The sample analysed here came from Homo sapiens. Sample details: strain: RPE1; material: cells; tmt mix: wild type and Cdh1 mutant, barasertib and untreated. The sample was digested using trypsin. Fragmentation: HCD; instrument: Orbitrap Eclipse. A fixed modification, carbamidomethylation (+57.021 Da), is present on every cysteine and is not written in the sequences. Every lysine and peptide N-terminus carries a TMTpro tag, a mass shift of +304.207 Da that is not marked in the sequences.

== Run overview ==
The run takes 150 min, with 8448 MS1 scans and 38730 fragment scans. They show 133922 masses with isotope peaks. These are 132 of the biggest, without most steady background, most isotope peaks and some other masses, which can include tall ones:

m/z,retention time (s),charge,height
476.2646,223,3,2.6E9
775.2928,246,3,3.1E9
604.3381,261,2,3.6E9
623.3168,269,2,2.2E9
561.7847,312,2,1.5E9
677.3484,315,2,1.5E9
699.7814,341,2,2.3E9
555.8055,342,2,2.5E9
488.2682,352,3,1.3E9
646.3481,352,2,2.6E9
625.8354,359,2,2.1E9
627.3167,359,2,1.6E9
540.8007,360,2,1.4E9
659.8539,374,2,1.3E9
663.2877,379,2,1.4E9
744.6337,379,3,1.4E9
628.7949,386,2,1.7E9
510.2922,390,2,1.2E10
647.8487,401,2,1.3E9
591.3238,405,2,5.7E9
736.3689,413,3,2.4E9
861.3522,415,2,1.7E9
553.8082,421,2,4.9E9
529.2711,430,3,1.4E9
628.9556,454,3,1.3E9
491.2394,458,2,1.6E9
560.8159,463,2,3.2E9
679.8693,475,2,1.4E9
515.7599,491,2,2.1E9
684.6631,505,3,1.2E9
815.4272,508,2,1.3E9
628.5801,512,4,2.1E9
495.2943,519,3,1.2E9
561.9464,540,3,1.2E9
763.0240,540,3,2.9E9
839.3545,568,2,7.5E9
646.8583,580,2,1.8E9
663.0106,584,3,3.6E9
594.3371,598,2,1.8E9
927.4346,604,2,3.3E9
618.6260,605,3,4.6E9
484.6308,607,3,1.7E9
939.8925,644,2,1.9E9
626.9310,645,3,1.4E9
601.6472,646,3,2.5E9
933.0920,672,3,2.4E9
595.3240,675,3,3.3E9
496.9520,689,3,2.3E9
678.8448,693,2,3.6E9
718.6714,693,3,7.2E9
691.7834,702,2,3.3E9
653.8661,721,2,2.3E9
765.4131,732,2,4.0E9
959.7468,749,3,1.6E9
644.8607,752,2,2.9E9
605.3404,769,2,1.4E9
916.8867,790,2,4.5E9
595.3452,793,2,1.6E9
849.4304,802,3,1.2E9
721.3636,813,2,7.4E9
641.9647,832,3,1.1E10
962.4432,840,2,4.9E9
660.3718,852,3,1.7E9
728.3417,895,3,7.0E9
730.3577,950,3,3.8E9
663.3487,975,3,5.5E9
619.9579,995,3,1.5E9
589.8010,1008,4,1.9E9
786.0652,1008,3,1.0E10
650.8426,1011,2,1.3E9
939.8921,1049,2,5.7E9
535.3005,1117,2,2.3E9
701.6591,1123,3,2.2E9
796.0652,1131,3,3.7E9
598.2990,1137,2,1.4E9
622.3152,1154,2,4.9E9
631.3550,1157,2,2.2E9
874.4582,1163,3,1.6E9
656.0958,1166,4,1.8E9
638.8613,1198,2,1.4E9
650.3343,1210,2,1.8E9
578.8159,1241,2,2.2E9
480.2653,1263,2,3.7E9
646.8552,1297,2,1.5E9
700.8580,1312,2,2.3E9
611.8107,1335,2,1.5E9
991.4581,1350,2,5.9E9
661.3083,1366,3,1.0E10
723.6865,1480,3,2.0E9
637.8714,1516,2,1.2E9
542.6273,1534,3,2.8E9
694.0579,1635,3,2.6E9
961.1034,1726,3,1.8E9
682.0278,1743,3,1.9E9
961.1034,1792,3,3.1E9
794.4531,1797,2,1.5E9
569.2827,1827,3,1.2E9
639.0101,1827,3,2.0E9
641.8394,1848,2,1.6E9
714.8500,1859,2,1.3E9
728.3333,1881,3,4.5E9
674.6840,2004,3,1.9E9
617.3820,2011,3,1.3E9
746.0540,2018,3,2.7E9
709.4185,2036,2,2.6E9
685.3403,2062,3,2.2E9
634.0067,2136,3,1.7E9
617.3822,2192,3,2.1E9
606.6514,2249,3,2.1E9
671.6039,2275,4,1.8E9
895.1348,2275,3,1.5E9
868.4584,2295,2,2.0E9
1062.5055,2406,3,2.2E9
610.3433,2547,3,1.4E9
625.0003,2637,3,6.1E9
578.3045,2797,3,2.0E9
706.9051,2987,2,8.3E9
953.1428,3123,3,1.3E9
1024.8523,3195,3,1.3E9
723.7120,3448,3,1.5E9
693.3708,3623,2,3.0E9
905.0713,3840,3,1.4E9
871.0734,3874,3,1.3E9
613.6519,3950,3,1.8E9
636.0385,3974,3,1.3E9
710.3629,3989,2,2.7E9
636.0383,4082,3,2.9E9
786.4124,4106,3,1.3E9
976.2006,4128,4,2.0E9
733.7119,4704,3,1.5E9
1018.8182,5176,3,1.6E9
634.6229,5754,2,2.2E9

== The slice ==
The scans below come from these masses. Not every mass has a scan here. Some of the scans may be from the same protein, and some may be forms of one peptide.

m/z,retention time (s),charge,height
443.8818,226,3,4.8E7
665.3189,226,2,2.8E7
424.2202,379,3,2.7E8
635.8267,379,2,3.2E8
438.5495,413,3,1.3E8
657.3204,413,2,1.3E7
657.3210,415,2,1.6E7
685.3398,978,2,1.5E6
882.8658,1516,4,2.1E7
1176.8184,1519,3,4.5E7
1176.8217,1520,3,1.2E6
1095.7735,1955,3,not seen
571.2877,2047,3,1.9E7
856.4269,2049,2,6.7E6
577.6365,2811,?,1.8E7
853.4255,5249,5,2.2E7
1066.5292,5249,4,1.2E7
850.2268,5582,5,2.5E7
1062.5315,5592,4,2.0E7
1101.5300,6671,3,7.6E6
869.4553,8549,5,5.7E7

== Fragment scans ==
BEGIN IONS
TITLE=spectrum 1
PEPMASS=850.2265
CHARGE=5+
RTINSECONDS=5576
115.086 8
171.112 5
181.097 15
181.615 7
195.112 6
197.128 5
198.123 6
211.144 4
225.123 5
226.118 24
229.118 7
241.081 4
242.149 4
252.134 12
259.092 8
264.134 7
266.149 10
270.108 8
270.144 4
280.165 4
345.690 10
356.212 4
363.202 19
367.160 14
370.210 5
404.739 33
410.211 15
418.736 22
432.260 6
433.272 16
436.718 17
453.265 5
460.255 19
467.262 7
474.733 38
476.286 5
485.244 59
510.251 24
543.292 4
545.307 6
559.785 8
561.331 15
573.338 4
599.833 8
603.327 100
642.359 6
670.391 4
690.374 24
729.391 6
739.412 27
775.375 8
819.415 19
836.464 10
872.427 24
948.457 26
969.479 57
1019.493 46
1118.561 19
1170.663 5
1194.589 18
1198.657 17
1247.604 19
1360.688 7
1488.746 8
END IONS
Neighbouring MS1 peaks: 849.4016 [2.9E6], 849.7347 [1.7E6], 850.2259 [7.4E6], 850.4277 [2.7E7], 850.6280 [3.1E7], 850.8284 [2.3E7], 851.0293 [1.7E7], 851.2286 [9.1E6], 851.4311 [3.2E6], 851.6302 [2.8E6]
Assignments: 603.327 = y5, 775.375 = y7 +GD, 872.427 = y8 +P, 436.718 = y8^2, 969.479 = y9 +P, 485.244 = y9^2, 1194.589 = y11 +PQ, 433.272 = b1 +Q, 561.331 = b2 +Q, 690.374 = b3 +E, 819.415 = b4 +E, 948.457 = b5 +E, 1019.493 = b6 +A, 1118.561 = b7 +V, 1247.604 = b8 +E, 1360.688 = b9 +L, 1488.746 = b10 +Q, 171.112 = int AV, 195.112 = int PP, 198.123 = int QP-CO, 211.144 = int PL, 226.118 = int QP, 229.118 = int VE, 241.081 = int EE-H2O, 242.149 = int LQ, 252.134 = int PPG, 259.092 = int EE, 266.149 = int PPA, 270.108 = int PGD, 270.144 = int APT, 363.202 = int PPPA, 367.160 = int PPGD, 460.255 = int PPPPA, 476.286 = int PPAPL, 573.338 = int PPPAPL
First choice: QQEEEAVELQPPPPAPLS[Phospho]PPPPAPTAPQPPGDPLMSR (confidence 0.70) or QQEEEAVELQPPPPAPLSPPPPAPT[Phospho]APQPPGDPLMSR (confidence 0.15)
From: Phostensin (PPP1R18, Q6NYC8)

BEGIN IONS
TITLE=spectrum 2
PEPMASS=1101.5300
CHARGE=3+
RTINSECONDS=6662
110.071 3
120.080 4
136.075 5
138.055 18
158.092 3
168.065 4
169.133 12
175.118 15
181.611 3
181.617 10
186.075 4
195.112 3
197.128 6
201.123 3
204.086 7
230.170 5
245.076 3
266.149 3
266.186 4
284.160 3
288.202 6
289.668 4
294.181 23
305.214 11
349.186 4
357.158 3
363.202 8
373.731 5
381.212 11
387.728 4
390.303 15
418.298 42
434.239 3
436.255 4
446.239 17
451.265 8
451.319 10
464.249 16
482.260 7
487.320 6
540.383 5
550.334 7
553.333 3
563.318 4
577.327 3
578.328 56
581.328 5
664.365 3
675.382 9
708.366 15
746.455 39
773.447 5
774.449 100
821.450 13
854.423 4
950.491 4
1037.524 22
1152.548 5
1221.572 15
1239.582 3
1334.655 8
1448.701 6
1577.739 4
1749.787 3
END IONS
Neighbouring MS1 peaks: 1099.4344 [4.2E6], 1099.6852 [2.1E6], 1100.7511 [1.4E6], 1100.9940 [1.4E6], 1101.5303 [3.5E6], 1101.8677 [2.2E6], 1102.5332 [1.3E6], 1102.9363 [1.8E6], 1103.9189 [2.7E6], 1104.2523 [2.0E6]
Assignments: 175.118 = y1 +R, 288.202 = y2 +L, 451.265 = y3 +Y, 708.366 = y5 +EQ, 821.450 = y6 +I, 950.491 = y7 +E, 1037.524 = y8 +S, 1152.548 = y9 +D, 418.298 = b1 +I, 578.328 = b2 +C, 675.382 = b3 +P, 774.449 = b4 +V, 158.092 = y1-NH3, 434.239 = y3-NH3, 1221.572 = y10-H3PO4, 1334.655 = y11-H3PO4, 1448.701 = y12-H3PO4, 1577.739 = y13-H3PO4, 1749.787 = y15-H3PO4, 390.303 = a1, 550.334 = a2, 746.455 = a4, 169.133 = int PV-CO, 195.112 = int PP, 197.128 = int PV, 201.123 = int TV, 245.076 = int DE, 266.149 = int PVS-H2O, 284.160 = int PVS, 294.181 = int PVP, 357.158 = int CPV, 381.212 = int PPVS, 482.260 = int PPVST, 581.328 = int PPVSTV, 136.075 = imm(Y), 305.214 = intact tag
First choice: ICPVPPVSTVTGDENIS[Phospho]DSEIEQYLR (confidence 0.95)
From: Transcription factor IIIB 50 kDa subunit (BRF2, Q9HAW0)

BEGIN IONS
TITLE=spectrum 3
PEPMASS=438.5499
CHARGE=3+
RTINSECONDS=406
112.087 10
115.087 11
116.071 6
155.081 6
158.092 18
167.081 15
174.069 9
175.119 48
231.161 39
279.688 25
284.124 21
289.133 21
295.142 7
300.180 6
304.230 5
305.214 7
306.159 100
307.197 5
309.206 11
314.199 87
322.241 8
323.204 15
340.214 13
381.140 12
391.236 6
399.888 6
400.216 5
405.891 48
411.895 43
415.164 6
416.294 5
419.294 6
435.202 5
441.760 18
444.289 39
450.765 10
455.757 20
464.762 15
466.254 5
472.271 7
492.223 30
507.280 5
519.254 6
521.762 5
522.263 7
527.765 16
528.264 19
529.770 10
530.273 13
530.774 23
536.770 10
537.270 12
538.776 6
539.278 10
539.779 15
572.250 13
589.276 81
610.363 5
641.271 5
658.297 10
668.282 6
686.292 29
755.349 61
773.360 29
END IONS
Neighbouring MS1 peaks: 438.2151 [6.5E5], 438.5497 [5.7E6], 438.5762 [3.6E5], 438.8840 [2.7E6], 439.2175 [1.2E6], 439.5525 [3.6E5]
Assignments: 175.119 = y1 +R, 306.159 = y2 +M, 435.202 = y3 +E, 492.223 = y4 +G, 589.276 = y5 +P, 295.142 = y5^2, 231.161 = b1^2 +R, 279.688 = b2^2 +P, 158.092 = y1-NH3, 289.133 = y2-NH3, 572.250 = y5-NH3, 658.297 = y6-H3PO4, 755.349 = y7-H3PO4, 314.199 = b3-H3PO4^2, 391.236 = b5-H3PO4^2, 455.757 = b6-H3PO4^2, 405.891 = precursor-H3PO4^3, 155.081 = int PG, 284.124 = int PGE, 415.164 = int PGEM, 112.087 = imm(R-NH3), 305.214 = intact tag
First choice: RPS[Phospho]PGEMR (confidence 0.99)
From: Phostensin (PPP1R18, Q6NYC8)

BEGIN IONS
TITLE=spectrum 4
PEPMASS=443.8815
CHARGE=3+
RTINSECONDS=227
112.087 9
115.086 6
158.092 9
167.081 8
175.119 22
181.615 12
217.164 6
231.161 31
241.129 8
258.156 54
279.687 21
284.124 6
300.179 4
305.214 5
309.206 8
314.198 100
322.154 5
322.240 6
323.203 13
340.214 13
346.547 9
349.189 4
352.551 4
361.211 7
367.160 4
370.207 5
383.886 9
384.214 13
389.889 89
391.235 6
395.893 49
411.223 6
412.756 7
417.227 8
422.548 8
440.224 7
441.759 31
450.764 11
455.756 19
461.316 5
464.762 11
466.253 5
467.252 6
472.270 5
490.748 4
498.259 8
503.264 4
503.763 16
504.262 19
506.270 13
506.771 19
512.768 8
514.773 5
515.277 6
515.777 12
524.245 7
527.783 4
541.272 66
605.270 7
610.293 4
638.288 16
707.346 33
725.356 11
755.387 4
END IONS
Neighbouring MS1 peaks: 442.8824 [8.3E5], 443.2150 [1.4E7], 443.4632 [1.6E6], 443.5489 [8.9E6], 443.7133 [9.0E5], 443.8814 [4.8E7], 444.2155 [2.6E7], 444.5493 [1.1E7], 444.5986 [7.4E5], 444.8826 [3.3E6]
Compared with scan 3, this peptide measures about 15.99 Da heavier. Shared peaks include that scan's b1^2, b2^2 and y1. Moved by the same mass: scan 3's y2 to 322.154, y5 to 605.270.
Assignments: 175.119 = y1 +R, 322.154 = y2 +M[Oxidation], 605.270 = y5 +PGE, 461.316 = b1 +R, 231.161 = b1^2, 279.687 = b2^2 +P, 440.224 = b5^2 +S[Phospho]PG, 158.092 = y1-NH3, 258.156 = y2-CH4SO, 541.272 = y5-CH4SO, 314.198 = b3-H3PO4^2, 391.235 = b5-H3PO4^2, 455.756 = b6-H3PO4^2, 411.223 = precursor-H3PO4^3, 422.548 = precursor-CH4SO^3, 284.124 = int PGE, 112.087 = imm(R-NH3), 305.214 = intact tag
First choice: RPS[Phospho]PGEM[Oxidation]R (confidence 0.99)
From: Phostensin (PPP1R18, Q6NYC8)

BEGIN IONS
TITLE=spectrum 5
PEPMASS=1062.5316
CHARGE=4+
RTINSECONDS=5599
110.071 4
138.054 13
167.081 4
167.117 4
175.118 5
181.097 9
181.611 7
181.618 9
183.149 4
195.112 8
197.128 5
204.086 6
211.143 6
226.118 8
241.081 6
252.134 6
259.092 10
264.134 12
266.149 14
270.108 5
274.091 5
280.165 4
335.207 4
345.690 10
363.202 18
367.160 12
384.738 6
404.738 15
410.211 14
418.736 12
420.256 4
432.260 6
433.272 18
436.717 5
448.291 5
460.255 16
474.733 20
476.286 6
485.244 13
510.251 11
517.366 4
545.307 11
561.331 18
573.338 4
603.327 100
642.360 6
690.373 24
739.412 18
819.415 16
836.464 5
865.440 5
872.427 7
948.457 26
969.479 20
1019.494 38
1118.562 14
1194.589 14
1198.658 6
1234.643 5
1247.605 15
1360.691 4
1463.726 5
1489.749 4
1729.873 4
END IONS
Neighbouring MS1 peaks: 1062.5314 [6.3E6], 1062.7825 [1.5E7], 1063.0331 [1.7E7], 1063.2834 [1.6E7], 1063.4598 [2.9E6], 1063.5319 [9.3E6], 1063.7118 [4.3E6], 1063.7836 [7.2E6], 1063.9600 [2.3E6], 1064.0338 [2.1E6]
Assignments: 175.118 = y1 +R, 603.327 = y5, 872.427 = y8 +PGD, 436.717 = y8^2, 969.479 = y9 +P, 485.244 = y9^2, 1194.589 = y11 +PQ, 1463.726 = y14 +PTA, 433.272 = b1 +Q, 561.331 = b2 +Q, 690.373 = b3 +E, 819.415 = b4 +E, 948.457 = b5 +E, 1019.494 = b6 +A, 1118.562 = b7 +V, 1247.605 = b8 +E, 1360.691 = b9 +L, 167.117 = int PP-CO, 183.149 = int PL-CO, 195.112 = int PP, 211.143 = int PL, 226.118 = int QP, 241.081 = int EE-H2O, 252.134 = int PPG, 259.092 = int EE, 266.149 = int PPA, 270.108 = int PGD, 363.202 = int PPPA, 367.160 = int PPGD, 460.255 = int PPPPA, 476.286 = int PPAPL, 573.338 = int PPPAPL
First choice: QQEEEAVELQPPPPAPLS[Phospho]PPPPAPTAPQPPGDPLMSR (confidence 0.90)
From: Phostensin (PPP1R18, Q6NYC8)

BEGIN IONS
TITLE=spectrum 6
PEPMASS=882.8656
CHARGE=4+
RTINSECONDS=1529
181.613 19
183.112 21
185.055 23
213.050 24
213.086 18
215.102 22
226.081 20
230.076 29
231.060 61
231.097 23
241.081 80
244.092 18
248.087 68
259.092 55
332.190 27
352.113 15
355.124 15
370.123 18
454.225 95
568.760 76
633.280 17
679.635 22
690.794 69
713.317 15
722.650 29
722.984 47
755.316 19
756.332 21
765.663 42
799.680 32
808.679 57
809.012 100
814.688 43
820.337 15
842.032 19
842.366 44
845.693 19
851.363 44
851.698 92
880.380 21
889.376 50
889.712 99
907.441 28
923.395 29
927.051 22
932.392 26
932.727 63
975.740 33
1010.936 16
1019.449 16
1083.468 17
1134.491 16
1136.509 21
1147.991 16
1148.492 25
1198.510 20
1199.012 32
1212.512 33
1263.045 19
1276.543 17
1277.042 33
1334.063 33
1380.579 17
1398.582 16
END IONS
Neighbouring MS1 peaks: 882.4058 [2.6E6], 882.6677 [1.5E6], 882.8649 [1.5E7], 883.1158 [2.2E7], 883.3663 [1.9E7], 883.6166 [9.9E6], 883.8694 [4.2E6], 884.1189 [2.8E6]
Assignments: 248.087 = y2 +DN, 332.190 = b3^2 +SRD, 907.441 = b5 +ED, 454.225 = b5^2, 1136.509 = b7 +ND, 568.760 = b7^2, 633.280 = b8^2 +E, 1380.579 = b9 +D, 690.794 = b9^2, 755.316 = b10^2 +E, 679.635 = b14^3, 1083.468 = b15^2 +E, 722.650 = b15^3, 1147.991 = b16^2 +E, 765.663 = b16^3, 1212.512 = b17^2 +E, 808.679 = b17^3, 1276.543 = b18^2 +Q, 851.363 = b18^3, 889.376 = b19^3 +N, 932.392 = b20^3 +E, 230.076 = y2-H2O, 231.060 = y2-NH3, 215.102 = int VD, 226.081 = int NE-H2O, 231.097 = int EE-CO, 241.081 = int EE-H2O, 244.092 = int NE, 259.092 = int EE, 722.984 = b15^3 isotope, 809.012 = b17^3 isotope, 851.698 = b18^3 isotope, 889.712 = b19^3 isotope, 932.727 = b20^3 isotope, 1148.492 = b16^2 isotope, 1277.042 = b18^2 isotope
First choice: SRDEDNDEDEERLEEEEQNEEEEVDN (confidence 0.99)
From: DNA polymerase epsilon subunit 3 (POLE3, Q9NRF9)

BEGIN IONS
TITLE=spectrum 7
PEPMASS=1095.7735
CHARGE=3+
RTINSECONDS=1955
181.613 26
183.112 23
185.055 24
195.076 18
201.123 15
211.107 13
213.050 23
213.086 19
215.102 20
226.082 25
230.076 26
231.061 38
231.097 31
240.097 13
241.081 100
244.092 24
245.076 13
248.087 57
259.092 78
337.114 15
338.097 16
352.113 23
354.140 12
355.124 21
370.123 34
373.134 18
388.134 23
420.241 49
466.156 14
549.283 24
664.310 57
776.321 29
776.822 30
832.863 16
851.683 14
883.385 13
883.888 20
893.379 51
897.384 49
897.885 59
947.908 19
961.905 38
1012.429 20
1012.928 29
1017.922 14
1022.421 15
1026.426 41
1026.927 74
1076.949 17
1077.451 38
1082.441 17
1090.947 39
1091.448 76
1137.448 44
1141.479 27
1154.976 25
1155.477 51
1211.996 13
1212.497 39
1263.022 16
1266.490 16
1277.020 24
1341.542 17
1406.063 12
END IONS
Compared with scan 6, this peptide measures about 243.13 Da lighter. Recurring here: that scan's y2. Moved by the same mass, divided by the ion's charge: that scan's b5 to 664.310 (b3 here), b7 to 893.379 (b5 here), b9 to 1137.448 (b7 here), b15^2 to 961.905 (b13^2 here), b16^2 to 1026.426 (b14^2 here).
Assignments: 248.087 = y2 +DN, 420.241 = b1 +D, 549.283 = b2 +E, 664.310 = b3 +D, 893.379 = b5 +ND, 1022.421 = b6 +E, 1137.448 = b7 +D, 1266.490 = b8 +E, 776.321 = b10^2 +ER, 832.863 = b11^2 +L, 897.384 = b12^2 +E, 961.905 = b13^2 +E, 1026.426 = b14^2 +E, 1090.947 = b15^2 +E, 1154.976 = b16^2 +Q, 1211.996 = b17^2 +N, 230.076 = y2-H2O, 231.061 = y2-NH3, 1017.922 = b14-NH3^2, 1082.441 = b15-NH3^2, 355.124 = int NEE-H2O, 370.123 = int EEE-H2O, 373.134 = int NEE, 388.134 = int EEE, 776.822 = b10^2 isotope, 897.885 = b12^2 isotope, 1026.927 = b14^2 isotope, 1091.448 = b15^2 isotope, 1155.477 = b16^2 isotope
First choice: DEDNDEDEERLEEEEQNEEEEVDN (confidence 0.99)
From: DNA polymerase epsilon subunit 3 (POLE3, Q9NRF9)

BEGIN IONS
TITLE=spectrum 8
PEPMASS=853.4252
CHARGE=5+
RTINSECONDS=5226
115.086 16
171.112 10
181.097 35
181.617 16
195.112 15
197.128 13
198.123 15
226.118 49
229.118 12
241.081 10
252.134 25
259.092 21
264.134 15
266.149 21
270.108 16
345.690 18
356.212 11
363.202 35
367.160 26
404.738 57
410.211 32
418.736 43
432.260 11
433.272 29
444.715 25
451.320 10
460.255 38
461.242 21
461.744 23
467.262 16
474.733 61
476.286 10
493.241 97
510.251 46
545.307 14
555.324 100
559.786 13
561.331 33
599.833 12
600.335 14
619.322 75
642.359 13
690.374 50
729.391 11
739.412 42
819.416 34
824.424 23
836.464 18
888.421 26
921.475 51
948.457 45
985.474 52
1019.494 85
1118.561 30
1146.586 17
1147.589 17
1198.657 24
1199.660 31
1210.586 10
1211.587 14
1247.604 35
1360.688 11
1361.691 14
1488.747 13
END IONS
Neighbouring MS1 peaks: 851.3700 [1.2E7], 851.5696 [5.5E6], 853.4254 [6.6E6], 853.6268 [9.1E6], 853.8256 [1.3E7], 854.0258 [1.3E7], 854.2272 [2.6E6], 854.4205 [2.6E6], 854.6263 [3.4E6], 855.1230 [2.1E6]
Against scan 5, this peptide measures about 15.99 Da heavier. Recurring here: scan 5's b2, b3, b4, b5, b6, b7, b8 and b9. Moved by the same mass, divided by the ion's charge: that scan's y5 to 619.322, y8 to 888.421, y8^2 to 444.715, y9 to 985.474, y9^2 to 493.241.
Assignments: 619.322 = y5, 888.421 = y8 +PGD, 444.715 = y8^2, 985.474 = y9 +P, 493.241 = y9^2, 1210.586 = y11 +PQ, 433.272 = b1 +Q, 561.331 = b2 +Q, 690.374 = b3 +E, 819.416 = b4 +E, 948.457 = b5 +E, 1019.494 = b6 +A, 1118.561 = b7 +V, 1247.604 = b8 +E, 1360.688 = b9 +L, 1488.747 = b10 +Q, 555.324 = y5-CH4SO, 824.424 = y8-CH4SO, 921.475 = y9-CH4SO, 461.242 = y9-CH4SO^2, 1146.586 = y11-CH4SO, 252.134 = int PPG, 266.149 = int PPA, 270.108 = int PGD, 363.202 = int PPPA, 367.160 = int PPGD, 460.255 = int PPPPA, 476.286 = int PPAPL, 461.744 = y9-CH4SO^2 isotope, 1147.589 = y11-CH4SO isotope, 1211.587 = y11 isotope, 1361.691 = b9 isotope
First choice: QQEEEAVELQPPPPAPLS[Phospho]PPPPAPTAPQPPGDPLM[Oxidation]SR (confidence 0.85) or QQEEEAVELQPPPPAPLSPPPPAPT[Phospho]APQPPGDPLM[Oxidation]SR (confidence 0.05)
From: Phostensin (PPP1R18, Q6NYC8)

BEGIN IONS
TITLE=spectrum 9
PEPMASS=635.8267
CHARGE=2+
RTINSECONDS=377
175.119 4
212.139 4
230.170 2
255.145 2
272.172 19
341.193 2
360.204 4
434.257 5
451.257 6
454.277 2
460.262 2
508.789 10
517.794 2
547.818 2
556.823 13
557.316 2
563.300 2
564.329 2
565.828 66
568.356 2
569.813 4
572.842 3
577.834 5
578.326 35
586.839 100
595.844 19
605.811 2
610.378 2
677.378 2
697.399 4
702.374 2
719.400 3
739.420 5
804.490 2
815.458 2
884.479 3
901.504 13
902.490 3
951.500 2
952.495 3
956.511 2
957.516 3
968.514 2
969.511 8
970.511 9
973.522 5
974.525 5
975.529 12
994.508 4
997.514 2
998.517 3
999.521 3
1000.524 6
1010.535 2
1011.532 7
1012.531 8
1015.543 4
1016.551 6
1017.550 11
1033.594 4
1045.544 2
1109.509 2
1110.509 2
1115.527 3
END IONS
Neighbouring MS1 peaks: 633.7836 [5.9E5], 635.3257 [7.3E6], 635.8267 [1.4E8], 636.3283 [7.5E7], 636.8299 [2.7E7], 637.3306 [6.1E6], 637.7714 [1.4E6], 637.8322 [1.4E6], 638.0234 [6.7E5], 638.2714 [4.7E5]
Assignments: 175.119 = y1 +R, 272.172 = y2 +P, 434.257 = b1 +E, 563.300 = b2 +E, 719.400 = b3 +R, 255.145 = y2-NH3, 341.193 = y3-H3PO4, 454.277 = y4-H3PO4, 610.378 = y5-H3PO4, 739.420 = y6-H3PO4, 702.374 = b3-NH3, 815.458 = b4-NH3, 901.504 = b5-H3PO4, 451.257 = b5-H3PO4^2, 586.839 = precursor-H3PO4^2
First choice: EERLS[Phospho]PR (confidence 0.99)
From: Phostensin (PPP1R18, Q6NYC8)

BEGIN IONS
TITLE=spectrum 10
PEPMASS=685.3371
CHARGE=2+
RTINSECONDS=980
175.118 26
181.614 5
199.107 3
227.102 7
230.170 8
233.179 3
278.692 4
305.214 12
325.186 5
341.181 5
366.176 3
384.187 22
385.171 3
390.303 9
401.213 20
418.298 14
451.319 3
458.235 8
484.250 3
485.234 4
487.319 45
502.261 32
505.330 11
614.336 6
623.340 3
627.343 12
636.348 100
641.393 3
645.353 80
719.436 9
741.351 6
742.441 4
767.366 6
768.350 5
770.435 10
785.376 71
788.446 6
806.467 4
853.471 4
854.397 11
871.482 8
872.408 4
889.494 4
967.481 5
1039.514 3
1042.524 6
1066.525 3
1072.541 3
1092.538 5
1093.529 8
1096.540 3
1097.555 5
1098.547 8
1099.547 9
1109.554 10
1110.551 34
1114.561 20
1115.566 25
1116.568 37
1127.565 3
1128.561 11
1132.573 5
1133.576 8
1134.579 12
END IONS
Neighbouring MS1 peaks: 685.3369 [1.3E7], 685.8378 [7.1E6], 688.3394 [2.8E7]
Assignments: 175.118 = y1 +R, 401.213 = y3 +PE, 502.261 = y4 +T, 785.376 = y7 +PGE, 418.298 = b1 +L, 384.187 = y3-NH3, 484.250 = y4-H2O, 485.234 = y4-NH3, 767.366 = y7-H2O, 768.350 = y7-NH3, 854.397 = y8-H3PO4, 487.319 = b2-H3PO4, 641.393 = b4-H3PO4, 770.435 = b5-H3PO4, 871.482 = b6-H3PO4, 390.303 = a1, 636.348 = precursor-H3PO4^2, 199.107 = int TP, 227.102 = int PE, 385.171 = int PGET, 305.214 = intact tag
First choice: LS[Phospho]PGETPER (confidence 0.99)
From: Phostensin (PPP1R18, Q6NYC8)

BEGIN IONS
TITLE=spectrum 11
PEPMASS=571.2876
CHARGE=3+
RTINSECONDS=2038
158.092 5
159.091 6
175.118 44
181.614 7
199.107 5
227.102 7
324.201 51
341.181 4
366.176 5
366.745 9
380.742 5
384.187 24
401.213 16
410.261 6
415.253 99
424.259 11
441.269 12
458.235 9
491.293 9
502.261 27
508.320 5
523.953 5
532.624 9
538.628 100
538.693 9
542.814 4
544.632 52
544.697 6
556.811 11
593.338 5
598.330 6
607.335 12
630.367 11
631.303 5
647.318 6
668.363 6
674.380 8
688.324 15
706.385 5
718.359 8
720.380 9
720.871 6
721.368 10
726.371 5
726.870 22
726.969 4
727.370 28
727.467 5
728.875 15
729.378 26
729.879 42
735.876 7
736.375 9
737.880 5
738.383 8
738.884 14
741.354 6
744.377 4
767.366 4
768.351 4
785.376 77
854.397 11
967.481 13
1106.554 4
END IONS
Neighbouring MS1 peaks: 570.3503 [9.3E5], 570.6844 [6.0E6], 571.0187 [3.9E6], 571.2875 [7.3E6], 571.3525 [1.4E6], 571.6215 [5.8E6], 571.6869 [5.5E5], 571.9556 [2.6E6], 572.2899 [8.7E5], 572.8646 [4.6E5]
Against scan 10, this peptide measures about 342.18 Da heavier. Recurring here: that scan's y1, y3, y4 and y7.
Assignments: 175.118 = y1 +R, 401.213 = y3 +PE, 502.261 = y4 +T, 631.303 = y5 +E, 688.324 = y6 +G, 785.376 = y7 +P, 491.293 = b1 +W, 324.201 = b2^2 +R, 380.742 = b3^2 +L, 158.092 = y1-NH3, 384.187 = y3-NH3, 767.366 = y7-H2O, 768.351 = y7-NH3, 854.397 = y8-H3PO4, 967.481 = y9-H3PO4, 630.367 = b2-NH3, 415.253 = b4-H3PO4^2, 556.811 = b7-H3PO4^2, 607.335 = b8-H3PO4^2, 647.318 = b8-H2O^2, 720.380 = b10-H3PO4^2, 538.628 = precursor-H3PO4^3, 199.107 = int TP, 227.102 = int PE, 159.091 = imm(W)
First choice: WRLS[Phospho]PGETPER (confidence 0.99)
From: Phostensin (PPP1R18, Q6NYC8)

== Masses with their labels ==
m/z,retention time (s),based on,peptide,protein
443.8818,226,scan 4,RPS[Phospho]PGEM[Oxidation]R,PPP1R18
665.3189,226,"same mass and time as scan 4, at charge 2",RPS[Phospho]PGEM[Oxidation]R,PPP1R18
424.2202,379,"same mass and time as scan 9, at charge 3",EERLS[Phospho]PR,PPP1R18
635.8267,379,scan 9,EERLS[Phospho]PR,PPP1R18
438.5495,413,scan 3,RPS[Phospho]PGEMR,PPP1R18
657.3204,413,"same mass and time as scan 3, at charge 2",RPS[Phospho]PGEMR,PPP1R18
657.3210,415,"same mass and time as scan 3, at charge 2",RPS[Phospho]PGEMR,PPP1R18
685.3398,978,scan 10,LS[Phospho]PGETPER,PPP1R18
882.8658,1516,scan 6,SRDEDNDEDEERLEEEEQNEEEEVDN,POLE3
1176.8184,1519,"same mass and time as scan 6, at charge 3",SRDEDNDEDEERLEEEEQNEEEEVDN,POLE3
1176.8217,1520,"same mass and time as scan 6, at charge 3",SRDEDNDEDEERLEEEEQNEEEEVDN,POLE3
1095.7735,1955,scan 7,DEDNDEDEERLEEEEQNEEEEVDN,POLE3
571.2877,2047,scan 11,WRLS[Phospho]PGETPER,PPP1R18
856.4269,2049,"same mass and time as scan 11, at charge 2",WRLS[Phospho]PGETPER,PPP1R18
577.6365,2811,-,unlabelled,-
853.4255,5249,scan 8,QQEEEAVELQPPPPAPLS[Phospho]PPPPAPTAPQPPGDPLM[Oxidation]SR (site uncertain),PPP1R18
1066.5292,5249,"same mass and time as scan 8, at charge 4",QQEEEAVELQPPPPAPLS[Phospho]PPPPAPTAPQPPGDPLM[Oxidation]SR (site uncertain),PPP1R18
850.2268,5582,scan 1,QQEEEAVELQPPPPAPLS[Phospho]PPPPAPTAPQPPGDPLMSR (site uncertain),PPP1R18
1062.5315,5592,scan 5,QQEEEAVELQPPPPAPLS[Phospho]PPPPAPTAPQPPGDPLMSR,PPP1R18
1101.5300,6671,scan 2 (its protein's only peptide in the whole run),ICPVPPVSTVTGDENIS[Phospho]DSEIEQYLR,BRF2 (rests on one peptide)
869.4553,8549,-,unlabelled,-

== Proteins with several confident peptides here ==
- Scans 1, 3, 4, 5, 8, 9, 10 and 11: 5 peptides of Phostensin (PPP1R18, Q6NYC8). These scans cover residues 123-130, 141-147, 192-202 and 415-451 of its 613 residues.
- Scans 6 and 7: 2 peptides of DNA polymerase epsilon subunit 3 (POLE3, Q9NRF9). These scans cover residues 122-147 of its 147 residues.